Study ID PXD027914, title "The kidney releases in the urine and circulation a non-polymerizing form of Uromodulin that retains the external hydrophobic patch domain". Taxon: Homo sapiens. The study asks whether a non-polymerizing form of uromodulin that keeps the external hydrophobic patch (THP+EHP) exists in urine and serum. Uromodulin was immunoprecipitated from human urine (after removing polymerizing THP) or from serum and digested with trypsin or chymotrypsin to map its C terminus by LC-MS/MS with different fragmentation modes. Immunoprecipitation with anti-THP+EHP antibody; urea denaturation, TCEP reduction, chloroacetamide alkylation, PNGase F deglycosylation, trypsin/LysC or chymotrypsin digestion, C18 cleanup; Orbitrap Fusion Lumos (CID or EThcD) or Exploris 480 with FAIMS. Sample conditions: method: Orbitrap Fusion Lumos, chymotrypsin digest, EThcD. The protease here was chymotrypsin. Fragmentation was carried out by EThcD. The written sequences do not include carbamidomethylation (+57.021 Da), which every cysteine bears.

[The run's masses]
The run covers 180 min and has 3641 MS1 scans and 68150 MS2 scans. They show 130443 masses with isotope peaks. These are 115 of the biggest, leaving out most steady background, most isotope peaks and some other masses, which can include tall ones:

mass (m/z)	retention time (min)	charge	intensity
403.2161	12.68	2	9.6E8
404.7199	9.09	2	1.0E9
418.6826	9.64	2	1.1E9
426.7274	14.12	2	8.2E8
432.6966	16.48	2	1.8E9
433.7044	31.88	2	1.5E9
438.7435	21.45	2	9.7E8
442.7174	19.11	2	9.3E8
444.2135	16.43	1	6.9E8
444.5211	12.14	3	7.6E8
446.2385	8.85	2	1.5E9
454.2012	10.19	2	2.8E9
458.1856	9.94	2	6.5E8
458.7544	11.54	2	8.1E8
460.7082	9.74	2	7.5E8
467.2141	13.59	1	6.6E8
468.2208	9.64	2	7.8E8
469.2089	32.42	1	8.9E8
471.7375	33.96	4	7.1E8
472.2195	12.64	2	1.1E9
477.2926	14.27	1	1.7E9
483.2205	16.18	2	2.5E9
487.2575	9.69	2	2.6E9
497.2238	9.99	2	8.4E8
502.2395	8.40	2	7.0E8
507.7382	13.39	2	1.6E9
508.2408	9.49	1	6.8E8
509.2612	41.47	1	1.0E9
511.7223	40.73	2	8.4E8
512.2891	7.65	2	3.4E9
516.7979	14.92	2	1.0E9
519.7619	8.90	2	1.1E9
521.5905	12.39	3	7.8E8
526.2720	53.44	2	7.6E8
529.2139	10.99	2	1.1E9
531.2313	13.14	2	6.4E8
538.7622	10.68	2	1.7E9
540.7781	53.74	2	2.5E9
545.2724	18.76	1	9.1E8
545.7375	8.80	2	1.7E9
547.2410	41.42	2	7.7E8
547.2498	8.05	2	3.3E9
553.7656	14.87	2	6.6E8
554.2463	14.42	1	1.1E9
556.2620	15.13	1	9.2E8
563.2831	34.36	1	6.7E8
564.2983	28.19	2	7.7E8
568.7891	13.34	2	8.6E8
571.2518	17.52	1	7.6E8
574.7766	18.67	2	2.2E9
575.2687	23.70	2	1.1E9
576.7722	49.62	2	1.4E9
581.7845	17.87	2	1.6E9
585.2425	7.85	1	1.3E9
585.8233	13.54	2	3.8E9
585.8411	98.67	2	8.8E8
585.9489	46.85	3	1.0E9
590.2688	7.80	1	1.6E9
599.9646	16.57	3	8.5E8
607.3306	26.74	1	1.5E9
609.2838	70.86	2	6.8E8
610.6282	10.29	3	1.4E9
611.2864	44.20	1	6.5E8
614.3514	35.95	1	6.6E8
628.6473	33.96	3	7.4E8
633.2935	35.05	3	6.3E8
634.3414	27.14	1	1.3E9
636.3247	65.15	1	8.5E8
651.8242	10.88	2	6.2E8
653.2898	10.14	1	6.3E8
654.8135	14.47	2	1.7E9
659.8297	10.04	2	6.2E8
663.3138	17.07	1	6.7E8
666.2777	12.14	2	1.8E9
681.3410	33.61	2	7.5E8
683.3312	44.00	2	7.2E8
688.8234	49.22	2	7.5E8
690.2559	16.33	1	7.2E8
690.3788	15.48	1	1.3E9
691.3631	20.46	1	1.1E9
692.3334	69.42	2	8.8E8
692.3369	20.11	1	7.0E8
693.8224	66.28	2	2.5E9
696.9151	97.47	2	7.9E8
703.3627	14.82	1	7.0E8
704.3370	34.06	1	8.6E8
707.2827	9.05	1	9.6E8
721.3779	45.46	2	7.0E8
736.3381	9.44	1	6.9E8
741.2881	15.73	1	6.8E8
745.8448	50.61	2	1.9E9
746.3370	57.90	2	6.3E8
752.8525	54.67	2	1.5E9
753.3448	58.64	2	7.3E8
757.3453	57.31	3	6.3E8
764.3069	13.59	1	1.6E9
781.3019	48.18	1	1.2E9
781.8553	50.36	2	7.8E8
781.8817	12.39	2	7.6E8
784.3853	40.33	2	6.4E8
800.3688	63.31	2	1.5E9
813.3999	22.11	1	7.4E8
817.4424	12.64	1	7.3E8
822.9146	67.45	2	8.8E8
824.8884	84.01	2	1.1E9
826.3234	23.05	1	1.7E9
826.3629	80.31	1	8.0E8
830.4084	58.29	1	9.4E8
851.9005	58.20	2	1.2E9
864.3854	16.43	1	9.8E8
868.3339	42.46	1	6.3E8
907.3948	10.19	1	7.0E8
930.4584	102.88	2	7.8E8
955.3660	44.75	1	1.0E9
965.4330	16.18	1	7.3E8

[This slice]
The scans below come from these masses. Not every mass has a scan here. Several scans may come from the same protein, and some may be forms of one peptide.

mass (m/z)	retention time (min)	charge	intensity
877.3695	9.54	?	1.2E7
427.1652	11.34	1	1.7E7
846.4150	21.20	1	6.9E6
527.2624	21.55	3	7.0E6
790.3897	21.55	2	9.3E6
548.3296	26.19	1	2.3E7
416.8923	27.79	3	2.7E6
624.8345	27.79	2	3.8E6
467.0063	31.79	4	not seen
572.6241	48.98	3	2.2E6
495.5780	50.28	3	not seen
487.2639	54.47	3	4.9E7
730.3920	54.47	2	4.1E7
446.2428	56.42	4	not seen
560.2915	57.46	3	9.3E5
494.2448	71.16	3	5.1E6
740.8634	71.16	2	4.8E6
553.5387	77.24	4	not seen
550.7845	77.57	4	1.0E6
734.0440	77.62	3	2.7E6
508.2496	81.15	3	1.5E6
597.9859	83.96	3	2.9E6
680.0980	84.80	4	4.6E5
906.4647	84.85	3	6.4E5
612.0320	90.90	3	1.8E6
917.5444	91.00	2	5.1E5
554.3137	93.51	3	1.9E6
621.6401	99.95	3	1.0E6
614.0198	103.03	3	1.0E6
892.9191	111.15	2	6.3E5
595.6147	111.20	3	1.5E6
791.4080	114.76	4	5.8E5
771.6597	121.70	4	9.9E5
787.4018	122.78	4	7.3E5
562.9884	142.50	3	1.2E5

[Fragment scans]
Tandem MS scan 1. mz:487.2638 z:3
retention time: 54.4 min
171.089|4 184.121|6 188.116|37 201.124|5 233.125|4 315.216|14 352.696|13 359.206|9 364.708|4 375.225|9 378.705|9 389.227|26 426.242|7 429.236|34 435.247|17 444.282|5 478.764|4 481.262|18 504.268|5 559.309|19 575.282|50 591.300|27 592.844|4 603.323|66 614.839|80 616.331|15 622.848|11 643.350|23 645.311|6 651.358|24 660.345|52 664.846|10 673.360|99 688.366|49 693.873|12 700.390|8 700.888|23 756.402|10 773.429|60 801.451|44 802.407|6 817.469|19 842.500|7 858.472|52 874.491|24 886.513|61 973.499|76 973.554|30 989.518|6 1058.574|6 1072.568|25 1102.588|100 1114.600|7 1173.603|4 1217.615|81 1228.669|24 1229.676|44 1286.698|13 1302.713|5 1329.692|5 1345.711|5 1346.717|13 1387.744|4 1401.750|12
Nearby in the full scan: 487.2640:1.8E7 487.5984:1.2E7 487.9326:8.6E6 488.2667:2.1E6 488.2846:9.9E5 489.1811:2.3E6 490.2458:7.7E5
Peak identities: y3 at 375.225 | y3²⁺ at 188.116 | y4 at 504.268 | y5 at 591.300 | y6²⁺ at 352.696 | y7 at 817.469 | y8 at 874.491 | y9 at 989.518 | y11²⁺ at 622.848 | y12²⁺ at 651.358 | z3 at 359.206 | z5 at 575.282 | z6 at 688.366 | z7 at 801.451 | z8 at 858.472 | z9 at 973.499 | z10 at 1072.568 | z11 at 1228.669 | z11²⁺ at 614.839 | z12²⁺ at 643.350 | z13²⁺ at 693.873 | b8 at 756.402 | b8²⁺ at 378.705 | b9²⁺ at 435.247 | b10²⁺ at 478.764 | b13²⁺ at 664.846 | c3 at 233.125 | c4 at 389.227 | c6 at 603.323 | c7 at 660.345 | c8 at 773.429 | c9 at 886.513 | c10 at 973.554 | c11 at 1102.588 | c12 at 1217.615 | c13 at 1345.711 | c13²⁺ at 673.360 | y8-NH3²⁺ at 429.236 | z11+H at 1229.676 | z12+H at 1286.698 | z13+H at 1387.744 | b9-H2O²⁺ at 426.242 | parent-H2O³⁺ at 481.262 | int LS at 201.124
Assignment: GTGRVDGILSEDKL (prob. 99%)
Source protein: Napsin-A (NAPSA, O96009)

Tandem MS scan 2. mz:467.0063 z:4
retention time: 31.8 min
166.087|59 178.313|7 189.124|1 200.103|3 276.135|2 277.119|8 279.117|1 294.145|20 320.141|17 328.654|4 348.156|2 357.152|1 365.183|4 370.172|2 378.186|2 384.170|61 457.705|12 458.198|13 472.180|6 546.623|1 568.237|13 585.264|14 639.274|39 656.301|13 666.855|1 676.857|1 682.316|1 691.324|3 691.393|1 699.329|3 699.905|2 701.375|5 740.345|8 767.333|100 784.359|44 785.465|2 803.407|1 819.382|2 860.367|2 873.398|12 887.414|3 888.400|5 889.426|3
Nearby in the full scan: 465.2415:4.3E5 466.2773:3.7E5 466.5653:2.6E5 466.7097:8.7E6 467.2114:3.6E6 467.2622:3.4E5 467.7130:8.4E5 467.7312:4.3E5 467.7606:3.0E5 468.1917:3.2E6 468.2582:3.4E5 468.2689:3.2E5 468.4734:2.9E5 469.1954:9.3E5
Peak identities: y11²⁺ at 666.855 | b2 at 277.119 | c2 at 294.145 | c11²⁺ at 676.857 | c13³⁺ at 546.623
Assignment: FEKKSLEDKTERELL (prob. 80%)
Source protein: Prothrombin (F2, P00734), if the peptide is right

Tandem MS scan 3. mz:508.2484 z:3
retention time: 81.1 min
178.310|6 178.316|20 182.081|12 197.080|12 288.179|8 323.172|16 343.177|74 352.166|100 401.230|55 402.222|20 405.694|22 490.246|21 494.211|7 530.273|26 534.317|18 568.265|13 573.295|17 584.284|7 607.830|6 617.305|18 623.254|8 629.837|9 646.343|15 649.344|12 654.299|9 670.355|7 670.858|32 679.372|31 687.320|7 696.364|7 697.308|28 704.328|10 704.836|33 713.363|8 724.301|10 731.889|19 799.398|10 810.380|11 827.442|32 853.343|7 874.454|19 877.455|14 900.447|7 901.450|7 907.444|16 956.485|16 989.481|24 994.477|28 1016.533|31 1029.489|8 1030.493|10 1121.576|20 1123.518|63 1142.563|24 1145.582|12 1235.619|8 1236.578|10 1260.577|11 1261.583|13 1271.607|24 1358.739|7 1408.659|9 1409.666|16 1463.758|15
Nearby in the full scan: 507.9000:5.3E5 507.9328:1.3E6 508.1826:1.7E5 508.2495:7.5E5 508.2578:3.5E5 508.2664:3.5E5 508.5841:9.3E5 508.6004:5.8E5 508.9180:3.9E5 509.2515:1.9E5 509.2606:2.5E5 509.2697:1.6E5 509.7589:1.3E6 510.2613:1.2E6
Peak identities: y4 at 584.284 | y6 at 810.380 | y6²⁺ at 405.694 | z4 at 568.265 | z5 at 697.308 | z7 at 907.444 | z8 at 994.477 | z9 at 1123.518 | z10 at 1260.577 | z11²⁺ at 704.328 | b6 at 713.363 | c3 at 401.230 | c4 at 530.273 | c5 at 617.305 | c7 at 827.442 | c8 at 956.485 | c9 at 1142.563 | c10 at 1271.607 | c11 at 1408.659 | c11²⁺ at 704.836 | z10+H at 1261.583 | b10-H2O at 1236.578 | b11-H2O²⁺ at 687.320
Assignment: VFHESIPEWEHL (prob. 99%)
Source protein: Lysosomal acid lipase/cholesteryl ester hydrolase (LIPA, P38571)

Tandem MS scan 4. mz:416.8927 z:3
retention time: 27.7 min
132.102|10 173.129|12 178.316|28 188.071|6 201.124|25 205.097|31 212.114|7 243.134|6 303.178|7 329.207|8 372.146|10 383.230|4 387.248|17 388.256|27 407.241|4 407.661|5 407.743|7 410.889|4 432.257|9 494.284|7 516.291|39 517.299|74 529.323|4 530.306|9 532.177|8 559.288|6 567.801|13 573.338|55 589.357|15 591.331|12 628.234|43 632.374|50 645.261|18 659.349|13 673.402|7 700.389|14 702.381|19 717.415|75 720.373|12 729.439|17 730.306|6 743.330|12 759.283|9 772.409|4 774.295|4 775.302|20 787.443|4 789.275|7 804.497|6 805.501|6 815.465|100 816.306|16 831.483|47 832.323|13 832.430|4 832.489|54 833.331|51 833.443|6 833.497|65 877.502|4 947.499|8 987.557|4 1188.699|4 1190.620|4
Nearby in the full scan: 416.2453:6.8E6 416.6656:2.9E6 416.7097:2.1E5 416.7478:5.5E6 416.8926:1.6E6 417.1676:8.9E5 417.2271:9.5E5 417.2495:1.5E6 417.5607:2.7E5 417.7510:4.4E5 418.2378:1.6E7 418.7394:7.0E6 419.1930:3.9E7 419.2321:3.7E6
Peak identities: y1 at 132.102 | z5 at 591.331 | z6 at 720.373 | z8 at 947.499 | b9²⁺ at 559.288 | c2 at 303.178 | c4 at 530.306 | c5 at 659.349 | c6 at 787.443 | c8 at 987.557 | c8²⁺ at 494.284 | c9²⁺ at 567.801 | parent-H2O³⁺ at 410.889
Assignment: ERNIEKISM(ox)L (prob. 90%)
Source protein: Prothrombin (F2, P00734)

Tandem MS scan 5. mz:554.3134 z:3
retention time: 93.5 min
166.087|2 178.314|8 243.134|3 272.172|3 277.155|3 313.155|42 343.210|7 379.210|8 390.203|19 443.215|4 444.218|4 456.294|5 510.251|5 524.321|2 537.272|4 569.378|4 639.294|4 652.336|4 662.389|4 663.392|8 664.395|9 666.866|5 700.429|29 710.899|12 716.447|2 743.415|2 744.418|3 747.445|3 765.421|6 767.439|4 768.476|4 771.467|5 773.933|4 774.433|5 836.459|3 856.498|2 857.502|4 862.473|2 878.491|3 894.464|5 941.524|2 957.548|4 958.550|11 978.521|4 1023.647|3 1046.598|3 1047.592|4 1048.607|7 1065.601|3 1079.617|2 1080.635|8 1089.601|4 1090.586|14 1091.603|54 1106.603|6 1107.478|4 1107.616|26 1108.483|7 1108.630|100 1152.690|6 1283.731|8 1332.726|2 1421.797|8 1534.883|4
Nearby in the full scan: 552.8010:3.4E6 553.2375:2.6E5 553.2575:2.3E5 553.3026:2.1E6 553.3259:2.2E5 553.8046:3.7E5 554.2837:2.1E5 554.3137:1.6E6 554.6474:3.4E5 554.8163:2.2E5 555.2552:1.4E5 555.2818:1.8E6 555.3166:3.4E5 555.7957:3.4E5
Peak identities: z8 at 768.476 | z10 at 1023.647 | z11 at 1152.690 | z12 at 1283.731 | z13²⁺ at 710.899 | z14²⁺ at 767.439 | b14²⁺ at 765.421 | c3 at 379.210 | c4 at 510.251 | c5 at 639.294 | c7 at 894.464 | c12 at 1332.726 | c12²⁺ at 666.866 | c14²⁺ at 773.933 | z13+H at 1421.797 | z14+H at 1534.883 | c14²⁺ iso1 at 774.433
Assignment: (pyro)-QIHMERVKVGPGLTL (prob. 90%)
Source protein: Napsin-A (NAPSA, O96009)

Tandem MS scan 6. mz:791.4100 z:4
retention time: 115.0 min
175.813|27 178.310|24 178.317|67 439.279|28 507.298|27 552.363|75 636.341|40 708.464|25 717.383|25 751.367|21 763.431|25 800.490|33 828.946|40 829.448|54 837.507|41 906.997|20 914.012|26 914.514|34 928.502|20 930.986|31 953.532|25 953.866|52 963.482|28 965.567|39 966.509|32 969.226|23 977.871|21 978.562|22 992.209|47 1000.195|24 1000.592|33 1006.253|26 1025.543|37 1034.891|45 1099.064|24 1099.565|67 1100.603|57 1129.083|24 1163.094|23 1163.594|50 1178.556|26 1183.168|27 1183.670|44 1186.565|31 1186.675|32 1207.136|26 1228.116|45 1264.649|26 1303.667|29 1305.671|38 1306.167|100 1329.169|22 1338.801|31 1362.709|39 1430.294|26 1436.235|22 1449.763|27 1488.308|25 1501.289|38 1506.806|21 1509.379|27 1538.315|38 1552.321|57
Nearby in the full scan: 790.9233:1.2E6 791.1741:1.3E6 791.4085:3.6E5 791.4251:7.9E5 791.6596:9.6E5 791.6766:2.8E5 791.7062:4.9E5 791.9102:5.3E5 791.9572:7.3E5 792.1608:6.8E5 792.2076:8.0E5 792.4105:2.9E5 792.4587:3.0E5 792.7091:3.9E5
Peak identities: z12 at 1303.667 | z20²⁺ at 1129.083 | z21²⁺ at 1207.136 | z22²⁺ at 1264.649 | z23²⁺ at 1329.169 | z25²⁺ at 1436.235 | c4 at 507.298 | c5 at 636.341 | c6 at 751.367 | c11²⁺ at 717.383 | c15²⁺ at 930.986 | c25³⁺ at 966.509 | c26³⁺ at 1000.195 | b19-NH3²⁺ at 1163.094 | b19-NH3²⁺ iso1 at 1163.594
Assignment: M(ox)KLTEDREQIRQGLEELQKVLPGGDTY (prob. 90%)
Source protein: Anthrax toxin receptor 1 (ANTXR1, Q9H6X2)

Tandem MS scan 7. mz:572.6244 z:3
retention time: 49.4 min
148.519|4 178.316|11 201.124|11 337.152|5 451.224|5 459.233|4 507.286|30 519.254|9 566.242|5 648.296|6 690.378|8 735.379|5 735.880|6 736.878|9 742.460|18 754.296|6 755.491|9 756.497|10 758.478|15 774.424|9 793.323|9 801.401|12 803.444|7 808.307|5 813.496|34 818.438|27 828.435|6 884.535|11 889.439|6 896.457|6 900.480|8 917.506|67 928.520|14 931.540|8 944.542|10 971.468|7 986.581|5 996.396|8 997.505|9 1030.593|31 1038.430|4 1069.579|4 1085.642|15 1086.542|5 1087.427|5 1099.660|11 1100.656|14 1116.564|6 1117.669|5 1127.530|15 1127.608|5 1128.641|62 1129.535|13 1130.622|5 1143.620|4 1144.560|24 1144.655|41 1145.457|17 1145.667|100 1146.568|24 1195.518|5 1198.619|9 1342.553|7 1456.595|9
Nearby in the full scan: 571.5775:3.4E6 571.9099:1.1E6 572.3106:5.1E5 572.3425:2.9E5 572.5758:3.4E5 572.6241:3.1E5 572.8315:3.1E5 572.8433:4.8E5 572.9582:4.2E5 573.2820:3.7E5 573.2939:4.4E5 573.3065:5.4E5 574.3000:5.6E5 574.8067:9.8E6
Peak identities: z7 at 828.435 | z9 at 1069.579 | z10 at 1198.619 | z12²⁺ at 735.379 | c4 at 519.254 | c5 at 648.296 | c7 at 889.439 | c12²⁺ at 736.878 | c13²⁺ at 801.401 | z12²⁺ iso1 at 735.880
Assignment: TEDREQIRQGLEEL (prob. 60%)
Source protein: Anthrax toxin receptor 1 (ANTXR1, Q9H6X2), if the peptide is right

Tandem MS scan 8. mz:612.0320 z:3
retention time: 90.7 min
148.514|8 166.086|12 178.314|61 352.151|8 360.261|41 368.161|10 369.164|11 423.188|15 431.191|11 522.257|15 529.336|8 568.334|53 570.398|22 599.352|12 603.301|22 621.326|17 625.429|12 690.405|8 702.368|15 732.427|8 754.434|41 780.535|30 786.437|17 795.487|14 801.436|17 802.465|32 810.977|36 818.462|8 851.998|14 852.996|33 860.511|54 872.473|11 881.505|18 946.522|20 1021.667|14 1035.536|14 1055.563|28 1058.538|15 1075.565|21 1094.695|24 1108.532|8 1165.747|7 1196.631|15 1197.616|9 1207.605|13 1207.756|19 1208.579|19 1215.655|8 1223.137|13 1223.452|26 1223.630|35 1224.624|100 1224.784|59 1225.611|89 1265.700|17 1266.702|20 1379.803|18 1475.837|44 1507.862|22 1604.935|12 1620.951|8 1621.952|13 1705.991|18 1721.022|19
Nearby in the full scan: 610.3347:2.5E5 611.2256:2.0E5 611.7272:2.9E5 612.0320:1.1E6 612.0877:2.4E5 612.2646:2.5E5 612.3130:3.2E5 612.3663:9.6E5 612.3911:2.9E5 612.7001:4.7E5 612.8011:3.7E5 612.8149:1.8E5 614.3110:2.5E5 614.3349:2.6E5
Peak identities: y5 at 529.336 | y8 at 786.437 | z10 at 1055.563 | z12 at 1265.700 | z14 at 1475.837 | z16²⁺ at 852.996 | b15²⁺ at 802.465 | b16²⁺ at 851.998 | c3 at 360.261 | c5 at 570.398 | c7 at 780.535 | c13 at 1379.803 | c13²⁺ at 690.405 | c14 at 1507.862 | c14²⁺ at 754.434 | c15 at 1620.951 | c15²⁺ at 810.977 | c16²⁺ at 860.511 | z12+H at 1266.702 | z15+H at 1604.935 | z16+H at 1705.991 | c15 iso1 at 1621.952
Assignment: LTKLPLPREGAEGQIVL (prob. 99%)
Source protein: Cadherin-16 (CDH16, O75309)

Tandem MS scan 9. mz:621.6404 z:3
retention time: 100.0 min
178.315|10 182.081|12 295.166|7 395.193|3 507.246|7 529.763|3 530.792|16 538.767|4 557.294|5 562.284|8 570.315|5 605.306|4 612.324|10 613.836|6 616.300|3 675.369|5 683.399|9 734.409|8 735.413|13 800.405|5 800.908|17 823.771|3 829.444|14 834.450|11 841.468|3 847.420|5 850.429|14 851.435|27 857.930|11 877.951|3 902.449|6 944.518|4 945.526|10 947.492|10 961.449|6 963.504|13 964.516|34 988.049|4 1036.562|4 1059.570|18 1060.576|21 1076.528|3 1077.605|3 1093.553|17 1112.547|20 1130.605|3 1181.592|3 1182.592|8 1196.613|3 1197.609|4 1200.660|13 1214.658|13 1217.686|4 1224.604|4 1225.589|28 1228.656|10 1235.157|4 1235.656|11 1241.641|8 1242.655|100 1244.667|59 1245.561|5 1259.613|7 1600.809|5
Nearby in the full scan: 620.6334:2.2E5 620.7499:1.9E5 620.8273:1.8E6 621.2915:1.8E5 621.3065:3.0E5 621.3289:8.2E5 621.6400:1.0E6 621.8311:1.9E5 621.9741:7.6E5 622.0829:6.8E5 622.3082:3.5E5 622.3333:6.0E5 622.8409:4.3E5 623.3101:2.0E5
Peak identities: z5 at 605.306 | c8 at 961.449 | c11 at 1259.613 | c14 at 1600.809 | c14²⁺ at 800.908 | c15²⁺ at 857.930
Assignment: SKHQDFNSAVQLVENF (prob. 90%)
Source protein: Prothrombin (F2, P00734)

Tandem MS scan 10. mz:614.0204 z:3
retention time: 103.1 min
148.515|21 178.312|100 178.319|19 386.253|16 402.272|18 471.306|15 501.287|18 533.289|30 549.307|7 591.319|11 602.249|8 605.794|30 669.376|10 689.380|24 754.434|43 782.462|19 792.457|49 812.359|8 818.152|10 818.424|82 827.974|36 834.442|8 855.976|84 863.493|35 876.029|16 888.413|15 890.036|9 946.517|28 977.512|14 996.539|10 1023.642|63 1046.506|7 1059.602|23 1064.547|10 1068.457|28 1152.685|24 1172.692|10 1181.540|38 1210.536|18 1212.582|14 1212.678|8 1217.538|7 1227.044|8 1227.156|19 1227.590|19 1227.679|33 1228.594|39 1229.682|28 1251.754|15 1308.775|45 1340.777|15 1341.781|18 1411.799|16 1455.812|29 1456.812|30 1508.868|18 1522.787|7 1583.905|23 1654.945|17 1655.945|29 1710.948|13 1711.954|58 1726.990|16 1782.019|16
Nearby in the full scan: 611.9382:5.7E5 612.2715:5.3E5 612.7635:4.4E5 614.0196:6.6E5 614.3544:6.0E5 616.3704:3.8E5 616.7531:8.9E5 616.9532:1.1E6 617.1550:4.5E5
Peak identities: y4 at 402.272 | y5 at 549.307 | y8 at 834.442 | z4 at 386.253 | z5 at 533.289 | z7 at 689.380 | z8 at 818.424 | z9 at 946.517 | z10 at 1059.602 | z11 at 1172.692 | z13 at 1340.777 | z16 at 1710.948 | z16²⁺ at 855.976 | c4 at 501.287 | c6 at 669.376 | c7 at 782.462 | c9 at 1023.642 | c10 at 1152.685 | c11 at 1251.754 | c12 at 1308.775 | c13 at 1455.812 | c14 at 1583.905 | c14²⁺ at 792.457 | c15 at 1654.945 | c15²⁺ at 827.974 | c16²⁺ at 863.493 | z6+H at 591.319 | z13+H at 1341.781 | z16+H at 1711.954 | c13 iso1 at 1456.812 | c15 iso1 at 1655.945
Assignment: LLCPAPILKEVGM(ox)KAAL (prob. 98%)
Source protein: Anthrax toxin receptor 1 (ANTXR1, Q9H6X2)

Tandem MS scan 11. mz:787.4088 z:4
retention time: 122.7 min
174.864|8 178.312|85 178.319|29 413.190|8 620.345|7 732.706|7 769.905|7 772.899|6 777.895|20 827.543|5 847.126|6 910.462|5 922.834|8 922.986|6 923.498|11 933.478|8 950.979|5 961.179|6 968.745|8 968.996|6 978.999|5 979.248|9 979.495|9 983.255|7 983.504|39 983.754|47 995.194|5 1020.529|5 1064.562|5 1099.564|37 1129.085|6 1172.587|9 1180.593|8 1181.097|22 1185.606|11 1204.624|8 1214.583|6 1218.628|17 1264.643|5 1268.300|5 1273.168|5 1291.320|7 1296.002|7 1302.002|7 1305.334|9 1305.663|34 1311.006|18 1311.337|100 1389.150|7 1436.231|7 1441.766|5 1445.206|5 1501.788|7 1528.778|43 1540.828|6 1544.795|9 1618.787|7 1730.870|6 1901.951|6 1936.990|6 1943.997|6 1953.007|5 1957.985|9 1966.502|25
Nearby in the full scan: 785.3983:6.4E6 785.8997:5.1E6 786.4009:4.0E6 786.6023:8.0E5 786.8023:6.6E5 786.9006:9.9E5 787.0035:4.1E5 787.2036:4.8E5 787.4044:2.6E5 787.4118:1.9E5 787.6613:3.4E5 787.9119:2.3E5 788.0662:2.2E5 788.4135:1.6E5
Compared with scan 6, this peptide measures about 16.00 Da lighter. Shared peaks include that scan's z20²⁺, z22²⁺ and z25²⁺. Moved by the same mass, divided by the ion's charge: scan 6's c5 to 620.345, c15²⁺ to 922.986, c25³⁺ to 961.179.
Peak identities: z9 at 933.478 | z16 at 1730.870 | z19²⁺ at 1064.562 | z20²⁺ at 1129.085 | z22²⁺ at 1264.643 | z25²⁺ at 1436.231 | b12 at 1528.778 | b16²⁺ at 978.999 | b18²⁺ at 1099.564 | c5 at 620.345 | c15²⁺ at 922.986 | c24³⁺ at 922.834 | c25³⁺ at 961.179 | y14-NH3 at 1544.795 | y14-NH3²⁺ at 772.899 | b20-NH3²⁺ at 1204.624 | b16²⁺ iso1 at 979.495
Assignment: MKLTEDREQIRQGLEELQKVLPGGDTY (prob. 90%)
Source protein: Anthrax toxin receptor 1 (ANTXR1, Q9H6X2)

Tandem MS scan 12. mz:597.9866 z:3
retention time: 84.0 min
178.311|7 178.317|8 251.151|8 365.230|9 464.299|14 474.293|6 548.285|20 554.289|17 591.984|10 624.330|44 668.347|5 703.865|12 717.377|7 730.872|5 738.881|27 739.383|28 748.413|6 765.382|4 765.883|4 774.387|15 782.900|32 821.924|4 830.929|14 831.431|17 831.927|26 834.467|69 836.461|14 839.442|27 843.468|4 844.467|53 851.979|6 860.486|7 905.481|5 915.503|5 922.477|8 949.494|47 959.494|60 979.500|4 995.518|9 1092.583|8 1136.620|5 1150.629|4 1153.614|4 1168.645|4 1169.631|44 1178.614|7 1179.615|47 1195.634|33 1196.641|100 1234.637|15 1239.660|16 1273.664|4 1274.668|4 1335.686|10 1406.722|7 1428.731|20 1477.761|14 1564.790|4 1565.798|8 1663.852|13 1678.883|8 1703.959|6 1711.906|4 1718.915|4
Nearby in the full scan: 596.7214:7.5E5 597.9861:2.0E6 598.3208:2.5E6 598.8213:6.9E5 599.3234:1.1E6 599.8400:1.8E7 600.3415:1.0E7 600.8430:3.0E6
Peak identities: y5 at 474.293 | y8 at 860.486 | z8 at 844.467 | z9 at 959.494 | z11 at 1169.631 | z13 at 1428.731 | z15²⁺ at 831.927 | b2 at 251.151 | b13²⁺ at 730.872 | b14²⁺ at 774.387 | b15²⁺ at 830.929 | c3 at 365.230 | c4 at 464.299 | c5 at 624.330 | c7 at 834.467 | c8 at 949.494 | c10 at 1234.637 | c11 at 1335.686 | c11²⁺ at 668.347 | c12 at 1406.722 | c12²⁺ at 703.865 | c13 at 1477.761 | c13²⁺ at 739.383 | c14 at 1564.790 | c14²⁺ at 782.900 | c15²⁺ at 839.442 | z15+H at 1663.852 | b14-H2O²⁺ at 765.382 | b15-H2O²⁺ at 821.924 | parent-H2O³⁺ at 591.984 | b14-H2O²⁺ iso1 at 765.883 | b15²⁺ iso1 at 831.431
Assignment: IHPVCLPDRETAASLL (prob. 99%)
Source protein: Prothrombin (F2, P00734)

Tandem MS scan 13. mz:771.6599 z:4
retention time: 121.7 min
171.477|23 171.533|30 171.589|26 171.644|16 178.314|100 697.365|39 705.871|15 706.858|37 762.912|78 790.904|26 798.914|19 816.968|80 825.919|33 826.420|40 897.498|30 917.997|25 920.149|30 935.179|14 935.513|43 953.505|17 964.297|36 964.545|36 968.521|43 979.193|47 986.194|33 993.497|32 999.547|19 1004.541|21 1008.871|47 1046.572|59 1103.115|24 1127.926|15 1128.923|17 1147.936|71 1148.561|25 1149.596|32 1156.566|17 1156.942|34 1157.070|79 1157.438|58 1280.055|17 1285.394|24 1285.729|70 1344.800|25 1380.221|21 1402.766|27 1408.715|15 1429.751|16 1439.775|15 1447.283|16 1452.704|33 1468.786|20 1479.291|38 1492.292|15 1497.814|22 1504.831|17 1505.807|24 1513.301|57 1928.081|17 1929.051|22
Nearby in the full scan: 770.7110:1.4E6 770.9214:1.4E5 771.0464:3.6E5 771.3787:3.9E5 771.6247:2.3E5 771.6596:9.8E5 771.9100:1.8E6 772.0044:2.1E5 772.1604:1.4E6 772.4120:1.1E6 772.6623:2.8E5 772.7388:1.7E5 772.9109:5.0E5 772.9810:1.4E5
Peak identities: y13²⁺ at 798.914 | z8 at 993.497 | z9 at 1149.596 | z12 at 1452.704 | z13²⁺ at 790.904 | z23³⁺ at 920.149 | z25³⁺ at 986.194 | c12 at 1344.800 | c13 at 1504.831 | c14²⁺ at 816.968 | c16²⁺ at 917.997 | c17²⁺ at 968.521 | c18²⁺ at 1046.572 | c19²⁺ at 1103.115 | c23³⁺ at 897.498 | c24²⁺ at 1402.766 | c24³⁺ at 935.513 | c25³⁺ at 979.193
Assignment: (pyro)-QVVNLPIVERPVCKDSTRIRITDNMF (prob. 90%)
Source protein: Prothrombin (F2, P00734)

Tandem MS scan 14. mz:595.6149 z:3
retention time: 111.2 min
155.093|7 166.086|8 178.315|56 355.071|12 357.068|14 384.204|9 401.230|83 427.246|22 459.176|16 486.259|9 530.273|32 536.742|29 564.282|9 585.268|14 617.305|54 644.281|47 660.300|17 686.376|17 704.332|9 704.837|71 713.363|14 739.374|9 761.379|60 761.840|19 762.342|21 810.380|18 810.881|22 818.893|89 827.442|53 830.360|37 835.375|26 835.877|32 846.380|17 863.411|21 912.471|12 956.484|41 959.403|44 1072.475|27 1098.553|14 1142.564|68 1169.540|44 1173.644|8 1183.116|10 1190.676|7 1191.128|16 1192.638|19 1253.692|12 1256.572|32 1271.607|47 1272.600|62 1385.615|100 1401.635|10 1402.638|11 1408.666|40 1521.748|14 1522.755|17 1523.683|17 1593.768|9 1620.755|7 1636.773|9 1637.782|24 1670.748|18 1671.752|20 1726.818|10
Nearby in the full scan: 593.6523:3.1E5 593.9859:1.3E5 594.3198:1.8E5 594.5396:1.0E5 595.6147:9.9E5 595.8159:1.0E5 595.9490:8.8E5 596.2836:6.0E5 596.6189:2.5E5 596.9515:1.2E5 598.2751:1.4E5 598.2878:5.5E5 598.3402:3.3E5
Compared with scan 3, this peptide measures about 262.10 Da heavier. Recurring here: that scan's c4, c5, c7, c8, c9, c10, c11 and c11²⁺. Shifted by that mass, divided by the ion's charge: scan 3's y4 to 846.380 (y6 here), y6 to 1072.475 (y8 here), y6²⁺ to 536.742 (y8²⁺ here), z4 to 830.360 (z6 here), z5 to 959.403 (z7 here).
Peak identities: y1 at 166.086 | y5 at 660.300 | y6 at 846.380 | y8 at 1072.475 | y8²⁺ at 536.742 | y10 at 1272.600 | y11 at 1401.635 | z5 at 644.281 | z6 at 830.360 | z7 at 959.403 | z9 at 1169.540 | z9²⁺ at 585.268 | z10 at 1256.572 | z11 at 1385.615 | z12²⁺ at 761.840 | z13²⁺ at 835.375 | b3 at 384.204 | b6 at 713.363 | b13²⁺ at 810.380 | c3 at 401.230 | c4 at 530.273 | c5 at 617.305 | c7 at 827.442 | c8 at 956.484 | c9 at 1142.564 | c10 at 1271.607 | c11 at 1408.666 | c11²⁺ at 704.837 | c12 at 1521.748 | c12²⁺ at 761.379 | c13 at 1636.773 | c13²⁺ at 818.893 | z12+H at 1523.683 | z13+H at 1670.748 | z12²⁺ iso1 at 762.342 | b13²⁺ iso1 at 810.881 | z13²⁺ iso1 at 835.877 | y11 iso1 at 1402.638 | c12 iso1 at 1522.755 | z13+H iso1 at 1671.752
Assignment: VFHESIPEWEHLDF (prob. 99%)
Source protein: Lysosomal acid lipase/cholesteryl ester hydrolase (LIPA, P38571)

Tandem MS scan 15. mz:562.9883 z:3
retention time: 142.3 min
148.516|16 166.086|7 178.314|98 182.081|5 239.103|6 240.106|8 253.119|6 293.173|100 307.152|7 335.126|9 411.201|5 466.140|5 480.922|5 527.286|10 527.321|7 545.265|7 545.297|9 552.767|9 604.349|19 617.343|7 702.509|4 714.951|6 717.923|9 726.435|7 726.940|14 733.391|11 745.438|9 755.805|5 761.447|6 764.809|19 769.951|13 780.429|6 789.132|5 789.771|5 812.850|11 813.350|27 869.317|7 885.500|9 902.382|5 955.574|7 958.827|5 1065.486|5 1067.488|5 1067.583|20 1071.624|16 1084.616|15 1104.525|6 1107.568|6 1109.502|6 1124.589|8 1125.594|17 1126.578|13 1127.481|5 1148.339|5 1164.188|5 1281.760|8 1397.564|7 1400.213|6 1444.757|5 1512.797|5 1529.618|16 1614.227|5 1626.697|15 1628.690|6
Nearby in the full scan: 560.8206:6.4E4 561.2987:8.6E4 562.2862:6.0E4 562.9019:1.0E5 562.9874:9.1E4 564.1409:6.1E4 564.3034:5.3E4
Peak identities: y1 at 166.086 | y2 at 253.119 | z6 at 617.343 | z7 at 745.438 | z9 at 955.574 | z10 at 1084.616 | z13 at 1444.757 | b13²⁺ at 717.923 | c5 at 604.349 | c6 at 733.391 | c9 at 1071.624 | c11 at 1281.760 | c13²⁺ at 726.435 | c14²⁺ at 769.951
Assignment: IILCSEIPKLPAVSF (prob. 99%)
Source protein: Napsin-A (NAPSA, O96009)

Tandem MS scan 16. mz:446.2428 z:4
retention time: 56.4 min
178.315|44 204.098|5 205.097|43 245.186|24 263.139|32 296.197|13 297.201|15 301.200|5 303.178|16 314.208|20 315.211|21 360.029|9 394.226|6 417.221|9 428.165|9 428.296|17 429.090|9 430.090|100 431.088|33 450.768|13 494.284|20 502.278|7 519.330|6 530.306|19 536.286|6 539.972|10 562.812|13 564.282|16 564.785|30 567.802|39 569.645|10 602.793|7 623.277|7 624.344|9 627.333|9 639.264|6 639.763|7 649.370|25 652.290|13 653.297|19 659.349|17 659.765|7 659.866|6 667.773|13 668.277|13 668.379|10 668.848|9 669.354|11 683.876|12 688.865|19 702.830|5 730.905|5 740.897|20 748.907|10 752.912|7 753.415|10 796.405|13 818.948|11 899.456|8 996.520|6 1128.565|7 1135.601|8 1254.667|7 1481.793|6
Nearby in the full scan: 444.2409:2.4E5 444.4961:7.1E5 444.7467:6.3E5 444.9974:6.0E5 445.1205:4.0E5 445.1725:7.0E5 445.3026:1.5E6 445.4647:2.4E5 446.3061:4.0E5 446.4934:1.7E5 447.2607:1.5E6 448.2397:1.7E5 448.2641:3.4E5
Compared with scan 4, the neutral mass is about 533.29 Da heavier. The peaks in common include scan 4's c2, c4, c5, c8²⁺ and c9²⁺.
Peak identities: y7 at 899.456 | y12²⁺ at 748.907 | z4 at 536.286 | z5 at 649.370 | z6 at 796.405 | z8 at 996.520 | z9²⁺ at 562.812 | z10²⁺ at 627.333 | z11²⁺ at 683.876 | z12²⁺ at 740.897 | z13²⁺ at 818.948 | c2 at 303.178 | c3 at 417.221 | c4 at 530.306 | c5 at 659.349 | c6²⁺ at 394.226 | c7²⁺ at 450.768 | c8²⁺ at 494.284 | c9²⁺ at 567.802 | c10²⁺ at 624.344 | c11²⁺ at 688.865 | c12²⁺ at 752.912 | c12³⁺ at 502.278 | c13³⁺ at 539.972 | z10+H at 1254.667 | z12+H at 1481.793 | c12²⁺ iso1 at 753.415
Assignment: ERNIEKISM(ox)LEKIY (prob. 99%)
Source protein: Prothrombin (F2, P00734)

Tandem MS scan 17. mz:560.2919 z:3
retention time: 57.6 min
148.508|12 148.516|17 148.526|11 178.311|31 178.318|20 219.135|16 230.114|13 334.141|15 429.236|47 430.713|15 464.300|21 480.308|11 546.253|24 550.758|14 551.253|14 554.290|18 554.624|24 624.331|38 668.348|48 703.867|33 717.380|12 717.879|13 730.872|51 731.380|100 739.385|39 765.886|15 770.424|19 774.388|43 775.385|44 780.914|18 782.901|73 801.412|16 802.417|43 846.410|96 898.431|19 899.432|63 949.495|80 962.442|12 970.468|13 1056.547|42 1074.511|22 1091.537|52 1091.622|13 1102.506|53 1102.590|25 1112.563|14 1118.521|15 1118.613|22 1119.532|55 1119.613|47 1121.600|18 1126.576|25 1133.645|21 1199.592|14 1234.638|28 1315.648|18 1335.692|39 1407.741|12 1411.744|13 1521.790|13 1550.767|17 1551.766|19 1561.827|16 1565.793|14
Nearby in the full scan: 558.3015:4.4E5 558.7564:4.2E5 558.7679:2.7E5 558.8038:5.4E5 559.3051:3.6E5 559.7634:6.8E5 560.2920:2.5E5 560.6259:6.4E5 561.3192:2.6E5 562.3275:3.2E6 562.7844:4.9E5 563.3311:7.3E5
Relative to scan 12, the neutral mass is about 113.08 Da lighter. The peaks in common include scan 12's c5, c8, c10, c11, c11²⁺, c12²⁺, c13²⁺ and c14²⁺. Moved by the same mass, divided by the ion's charge: that scan's z8 to 731.380 (z7 here), z9 to 846.410 (z8 here), z11 to 1056.547 (z10 here), z13 to 1315.648 (z12 here), z15²⁺ to 775.385 (z14²⁺ here).
Peak identities: y2 at 219.135 | z7 at 731.380 | z8 at 846.410 | z10 at 1056.547 | z12 at 1315.648 | z14²⁺ at 775.385 | b13²⁺ at 730.872 | b14²⁺ at 774.388 | c4 at 464.300 | c5 at 624.331 | c8 at 949.495 | c10 at 1234.638 | c11 at 1335.692 | c11²⁺ at 668.348 | c12²⁺ at 703.867 | c13²⁺ at 739.385 | c14²⁺ at 782.901 | z14+H at 1550.767 | b10-H2O at 1199.592 | parent-H2O³⁺ at 554.290 | int AAS at 230.114 | parent-H2O³⁺ iso1 at 554.624 | z14+H iso1 at 1551.766
Assignment: IHPVCLPDRETAASL (prob. 99%)
Source protein: Prothrombin (F2, P00734)

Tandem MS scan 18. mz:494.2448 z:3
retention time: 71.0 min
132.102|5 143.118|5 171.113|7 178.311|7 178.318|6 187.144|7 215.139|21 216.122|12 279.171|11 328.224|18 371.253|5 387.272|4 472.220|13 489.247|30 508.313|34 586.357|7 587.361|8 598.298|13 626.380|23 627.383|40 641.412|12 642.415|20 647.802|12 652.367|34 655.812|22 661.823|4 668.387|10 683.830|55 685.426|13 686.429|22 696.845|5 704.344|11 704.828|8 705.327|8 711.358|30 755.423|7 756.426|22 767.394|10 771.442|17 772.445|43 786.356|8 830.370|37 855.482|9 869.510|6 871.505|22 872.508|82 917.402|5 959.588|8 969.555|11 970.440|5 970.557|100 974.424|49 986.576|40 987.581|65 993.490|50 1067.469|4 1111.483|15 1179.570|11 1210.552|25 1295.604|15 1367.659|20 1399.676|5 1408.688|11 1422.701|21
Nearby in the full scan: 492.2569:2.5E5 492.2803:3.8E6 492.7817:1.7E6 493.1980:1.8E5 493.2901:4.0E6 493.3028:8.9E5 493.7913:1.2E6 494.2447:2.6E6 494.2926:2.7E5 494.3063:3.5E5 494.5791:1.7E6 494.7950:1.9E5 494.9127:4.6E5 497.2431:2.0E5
Peak identities: y1 at 132.102 | y3 at 387.272 | y6 at 668.387 | y10²⁺ at 598.298 | y11²⁺ at 655.812 | z3 at 371.253 | z4 at 508.313 | z6 at 652.367 | z7 at 767.394 | z9 at 993.490 | z10 at 1179.570 | z11²⁺ at 647.802 | z12²⁺ at 704.344 | b2 at 171.113 | b4 at 472.220 | c4 at 489.247 | c7 at 830.370 | c8 at 917.402 | c9 at 974.424 | c10 at 1111.483 | c11 at 1210.552 | c12²⁺ at 683.830 | z11+H at 1295.604 | z12+H at 1408.688 | a2 at 143.118
Assignment: GLDWEPDSGHVRL (prob. 99%)
Source protein: Cadherin-16 (CDH16, O75309)

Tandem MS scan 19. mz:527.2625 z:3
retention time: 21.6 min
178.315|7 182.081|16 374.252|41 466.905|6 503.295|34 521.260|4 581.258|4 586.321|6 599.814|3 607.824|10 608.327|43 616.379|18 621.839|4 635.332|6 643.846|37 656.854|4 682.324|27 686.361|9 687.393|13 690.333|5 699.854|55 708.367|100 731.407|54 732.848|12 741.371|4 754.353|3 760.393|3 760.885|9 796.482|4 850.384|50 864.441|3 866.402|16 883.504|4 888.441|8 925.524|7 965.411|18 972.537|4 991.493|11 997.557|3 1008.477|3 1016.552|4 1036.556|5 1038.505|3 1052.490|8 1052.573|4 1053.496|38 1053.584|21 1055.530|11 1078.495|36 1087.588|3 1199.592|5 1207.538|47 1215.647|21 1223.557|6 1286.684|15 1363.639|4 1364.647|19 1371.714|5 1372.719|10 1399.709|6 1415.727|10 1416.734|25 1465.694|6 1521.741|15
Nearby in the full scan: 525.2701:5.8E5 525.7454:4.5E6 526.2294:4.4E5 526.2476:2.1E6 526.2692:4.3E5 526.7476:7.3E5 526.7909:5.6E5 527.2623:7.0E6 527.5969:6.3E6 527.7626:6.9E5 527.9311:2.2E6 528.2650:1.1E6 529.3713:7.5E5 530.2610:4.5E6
Peak identities: y1 at 182.081 | y5 at 581.258 | y7 at 866.402 | y10 at 1223.557 | y11²⁺ at 690.333 | z7 at 850.384 | z8 at 965.411 | z9 at 1078.495 | z10 at 1207.538 | z11 at 1363.639 | z11²⁺ at 682.324 | z12²⁺ at 732.848 | b10²⁺ at 599.814 | b11²⁺ at 635.332 | b12²⁺ at 699.854 | c3 at 374.252 | c4 at 503.295 | c5 at 616.379 | c6 at 731.407 | c8 at 1016.552 | c9 at 1087.588 | c10 at 1215.647 | c10²⁺ at 608.327 | c11 at 1286.684 | c11²⁺ at 643.846 | c12 at 1415.727 | c12²⁺ at 708.367 | z11+H at 1364.647 | z12+H at 1465.694 | parent-H2O³⁺ at 521.260
Assignment: VTRELDREAQAEY (prob. 99%)
Source protein: Cadherin-16 (CDH16, O75309)

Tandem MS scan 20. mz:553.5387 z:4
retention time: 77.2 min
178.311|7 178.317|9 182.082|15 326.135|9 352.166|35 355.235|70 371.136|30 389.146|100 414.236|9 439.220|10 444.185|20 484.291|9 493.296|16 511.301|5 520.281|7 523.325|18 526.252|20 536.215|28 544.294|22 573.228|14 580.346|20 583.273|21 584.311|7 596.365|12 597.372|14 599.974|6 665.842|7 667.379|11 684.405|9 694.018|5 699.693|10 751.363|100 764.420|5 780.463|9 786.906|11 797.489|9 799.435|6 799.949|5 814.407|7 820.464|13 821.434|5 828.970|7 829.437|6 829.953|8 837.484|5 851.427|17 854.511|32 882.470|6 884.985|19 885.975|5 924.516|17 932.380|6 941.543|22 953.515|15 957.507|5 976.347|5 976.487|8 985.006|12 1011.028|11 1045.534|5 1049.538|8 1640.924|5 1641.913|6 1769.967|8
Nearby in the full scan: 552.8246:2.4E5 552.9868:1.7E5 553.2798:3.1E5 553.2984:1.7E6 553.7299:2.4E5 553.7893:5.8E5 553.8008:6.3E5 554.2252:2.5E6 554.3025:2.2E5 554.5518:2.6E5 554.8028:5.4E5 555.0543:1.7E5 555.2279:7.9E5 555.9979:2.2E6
Peak identities: y4 at 414.236 | y13²⁺ at 764.420 | z5 at 511.301 | z8 at 882.470 | z9 at 1045.534 | z14²⁺ at 820.464 | z15²⁺ at 884.985 | z16²⁺ at 953.515 | z17²⁺ at 1011.028 | b15³⁺ at 599.974 | b17²⁺ at 976.487 | b18³⁺ at 694.018 | c4 at 444.185 | c5 at 573.228 | c7 at 814.407 | c9²⁺ at 520.281 | c10²⁺ at 584.311 | c11²⁺ at 665.842 | c13²⁺ at 786.906 | c14²⁺ at 851.427 | c17²⁺ at 985.006 | c18³⁺ at 699.693 | z14+H at 1640.924 | z15+H at 1769.967 | z14+H iso1 at 1641.913
Assignment: SSDHEKLKPQYLEELPGQL (prob. 99%)
Source protein: Glutathione S-transferase Mu 3 (GSTM3, P21266)

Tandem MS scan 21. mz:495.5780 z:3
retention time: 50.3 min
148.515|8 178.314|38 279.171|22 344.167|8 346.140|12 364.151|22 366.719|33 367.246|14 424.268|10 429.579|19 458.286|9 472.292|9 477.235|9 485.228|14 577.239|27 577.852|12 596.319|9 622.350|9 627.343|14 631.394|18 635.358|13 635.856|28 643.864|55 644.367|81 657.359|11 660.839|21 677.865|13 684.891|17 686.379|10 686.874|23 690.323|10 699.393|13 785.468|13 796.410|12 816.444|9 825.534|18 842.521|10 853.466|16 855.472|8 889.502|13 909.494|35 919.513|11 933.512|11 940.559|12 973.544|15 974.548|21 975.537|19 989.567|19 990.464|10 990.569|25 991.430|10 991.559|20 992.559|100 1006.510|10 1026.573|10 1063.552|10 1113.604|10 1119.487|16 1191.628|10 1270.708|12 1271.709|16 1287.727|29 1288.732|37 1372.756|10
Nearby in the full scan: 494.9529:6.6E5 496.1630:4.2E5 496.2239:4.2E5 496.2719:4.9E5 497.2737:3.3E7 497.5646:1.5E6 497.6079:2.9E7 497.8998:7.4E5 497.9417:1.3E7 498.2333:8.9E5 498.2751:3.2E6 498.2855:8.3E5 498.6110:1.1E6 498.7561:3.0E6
Peak identities: no assignments
Assignment: unknown

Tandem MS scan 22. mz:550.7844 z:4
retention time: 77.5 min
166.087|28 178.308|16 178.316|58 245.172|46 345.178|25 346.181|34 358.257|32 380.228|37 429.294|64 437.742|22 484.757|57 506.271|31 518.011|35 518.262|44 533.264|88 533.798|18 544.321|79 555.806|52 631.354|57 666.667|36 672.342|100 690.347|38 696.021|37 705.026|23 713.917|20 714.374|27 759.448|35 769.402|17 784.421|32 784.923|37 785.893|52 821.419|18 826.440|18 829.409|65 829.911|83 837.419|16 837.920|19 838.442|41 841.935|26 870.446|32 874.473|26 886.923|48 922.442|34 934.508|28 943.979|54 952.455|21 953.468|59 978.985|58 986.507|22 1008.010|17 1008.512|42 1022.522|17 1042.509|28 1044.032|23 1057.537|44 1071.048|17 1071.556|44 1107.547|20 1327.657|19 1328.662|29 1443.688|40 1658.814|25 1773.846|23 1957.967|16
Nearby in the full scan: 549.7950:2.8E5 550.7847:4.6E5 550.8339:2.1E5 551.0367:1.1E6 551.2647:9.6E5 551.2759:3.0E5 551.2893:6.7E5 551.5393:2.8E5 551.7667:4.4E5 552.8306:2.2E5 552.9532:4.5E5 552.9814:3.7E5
Peak identities: y10 at 1107.547 | y12²⁺ at 672.342 | y15²⁺ at 837.419 | z12 at 1327.657 | z14²⁺ at 785.893 | z15²⁺ at 829.409 | z16²⁺ at 886.923 | z17²⁺ at 922.442 | z18²⁺ at 978.985 | z19³⁺ at 705.026 | b18³⁺ at 666.667 | b19³⁺ at 690.347 | c2 at 245.172 | c3 at 358.257 | c4 at 429.294 | c5 at 544.321 | c6 at 631.354 | c7 at 759.448 | c7²⁺ at 380.228 | c8 at 874.473 | c8²⁺ at 437.742 | c9²⁺ at 506.271 | c10²⁺ at 555.806 | c14²⁺ at 784.421 | c15²⁺ at 841.935 | c16²⁺ at 870.446 | c17²⁺ at 943.979 | c18²⁺ at 1008.010 | c19³⁺ at 696.021 | y5-NH3 at 518.262 | z12+H at 1328.662 | z13+H at 1443.688 | z15+H at 1658.814 | z16+H at 1773.846 | z18+H at 1957.967 | c14²⁺ iso1 at 784.923 | z15²⁺ iso1 at 829.911 | y15²⁺ iso1 at 837.920
Assignment: ARIADSKDHVFPVNDGFQAL (prob. 99%)
Source protein: Anthrax toxin receptor 1 (ANTXR1, Q9H6X2)

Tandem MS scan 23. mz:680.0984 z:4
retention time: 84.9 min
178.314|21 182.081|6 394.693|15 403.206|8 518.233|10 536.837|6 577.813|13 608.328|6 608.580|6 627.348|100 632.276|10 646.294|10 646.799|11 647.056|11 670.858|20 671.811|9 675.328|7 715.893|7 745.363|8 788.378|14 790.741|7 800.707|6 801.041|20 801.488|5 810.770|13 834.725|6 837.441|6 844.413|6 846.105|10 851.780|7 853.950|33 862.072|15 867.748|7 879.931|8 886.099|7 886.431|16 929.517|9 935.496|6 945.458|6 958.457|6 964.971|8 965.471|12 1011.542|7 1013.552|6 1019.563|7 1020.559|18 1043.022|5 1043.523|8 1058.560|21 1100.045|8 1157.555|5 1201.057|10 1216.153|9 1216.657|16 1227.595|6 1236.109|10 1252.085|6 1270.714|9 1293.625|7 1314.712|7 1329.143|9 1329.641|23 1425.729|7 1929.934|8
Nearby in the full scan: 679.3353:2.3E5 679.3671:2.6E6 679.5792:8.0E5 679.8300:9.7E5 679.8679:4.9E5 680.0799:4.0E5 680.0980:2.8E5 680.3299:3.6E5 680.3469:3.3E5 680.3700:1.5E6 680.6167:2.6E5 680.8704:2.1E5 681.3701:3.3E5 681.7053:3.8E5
Peak identities: y1 at 182.081 | y16²⁺ at 945.458 | b23³⁺ at 846.105 | c10²⁺ at 536.837 | c13²⁺ at 715.893 | c15²⁺ at 837.441 | c17²⁺ at 935.496 | c23³⁺ at 851.780
Assignment: GPQPVLVHVKDENDQVPHFSQAIY (prob. 90%)
Source protein: Cadherin-16 (CDH16, O75309)

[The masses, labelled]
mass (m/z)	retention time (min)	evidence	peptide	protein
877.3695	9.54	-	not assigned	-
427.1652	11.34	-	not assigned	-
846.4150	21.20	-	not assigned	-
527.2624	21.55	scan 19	VTRELDREAQAEY	CDH16
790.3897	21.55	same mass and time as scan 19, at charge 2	VTRELDREAQAEY	CDH16
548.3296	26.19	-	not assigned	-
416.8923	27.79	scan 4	ERNIEKISM(ox)L	F2
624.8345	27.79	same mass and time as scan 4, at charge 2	ERNIEKISM(ox)L	F2
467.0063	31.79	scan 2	FEKKSLEDKTERELL (uncertain)	F2, if the peptide is right
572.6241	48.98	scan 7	TEDREQIRQGLEEL (uncertain)	ANTXR1, if the peptide is right
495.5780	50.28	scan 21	not assigned	-
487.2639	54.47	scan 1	GTGRVDGILSEDKL	NAPSA
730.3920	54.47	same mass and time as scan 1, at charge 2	GTGRVDGILSEDKL	NAPSA
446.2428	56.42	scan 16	ERNIEKISM(ox)LEKIY	F2
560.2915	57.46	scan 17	IHPVCLPDRETAASL	F2
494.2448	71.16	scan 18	GLDWEPDSGHVRL	CDH16
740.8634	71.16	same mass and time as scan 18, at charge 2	GLDWEPDSGHVRL	CDH16
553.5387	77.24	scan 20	SSDHEKLKPQYLEELPGQL	GSTM3
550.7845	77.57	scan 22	ARIADSKDHVFPVNDGFQAL	ANTXR1
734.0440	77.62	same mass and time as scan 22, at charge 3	ARIADSKDHVFPVNDGFQAL	ANTXR1
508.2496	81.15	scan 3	VFHESIPEWEHL	LIPA
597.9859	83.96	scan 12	IHPVCLPDRETAASLL	F2
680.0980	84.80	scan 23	GPQPVLVHVKDENDQVPHFSQAIY	CDH16
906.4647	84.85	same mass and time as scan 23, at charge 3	GPQPVLVHVKDENDQVPHFSQAIY	CDH16
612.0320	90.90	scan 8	LTKLPLPREGAEGQIVL	CDH16
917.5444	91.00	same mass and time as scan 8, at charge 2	LTKLPLPREGAEGQIVL	CDH16
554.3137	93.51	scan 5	(pyro)-QIHMERVKVGPGLTL	NAPSA
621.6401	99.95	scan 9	SKHQDFNSAVQLVENF	F2
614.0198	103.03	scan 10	LLCPAPILKEVGM(ox)KAAL	ANTXR1
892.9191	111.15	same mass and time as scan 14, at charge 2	VFHESIPEWEHLDF	LIPA
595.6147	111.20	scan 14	VFHESIPEWEHLDF	LIPA
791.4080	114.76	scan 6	M(ox)KLTEDREQIRQGLEELQKVLPGGDTY	ANTXR1
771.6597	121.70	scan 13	(pyro)-QVVNLPIVERPVCKDSTRIRITDNMF	F2
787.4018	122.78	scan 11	MKLTEDREQIRQGLEELQKVLPGGDTY	ANTXR1
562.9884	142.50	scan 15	IILCSEIPKLPAVSF	NAPSA

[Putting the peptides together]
- Scans 1, 5 and 15: 3 peptides of Napsin-A (NAPSA, O96009). These scans cover residues 142-155, 259-273 and 314-328 of its 420 residues.
- Scans 3 and 14: 2 peptides of Lysosomal acid lipase/cholesteryl ester hydrolase (LIPA, P38571). These scans cover residues 364-377 of its 399 residues.
- Scans 4, 9, 12, 13, 16 and 17: 6 peptides of Prothrombin (F2, P00734). These scans cover residues 246-261, 435-448, 478-493 and 524-549 of its 622 residues. Scan 2 may belong here too.
- Scans 6, 10, 11 and 22: 3 peptides of Anthrax toxin receptor 1 (ANTXR1, Q9H6X2). These scans cover residues 93-119, 189-208 and 279-295 of its 564 residues. Scan 7 may belong here too.
- Scans 8, 18, 19 and 23: 4 peptides of Cadherin-16 (CDH16, O75309). These scans cover residues 41-57, 108-131, 290-302 and 500-512 of its 829 residues.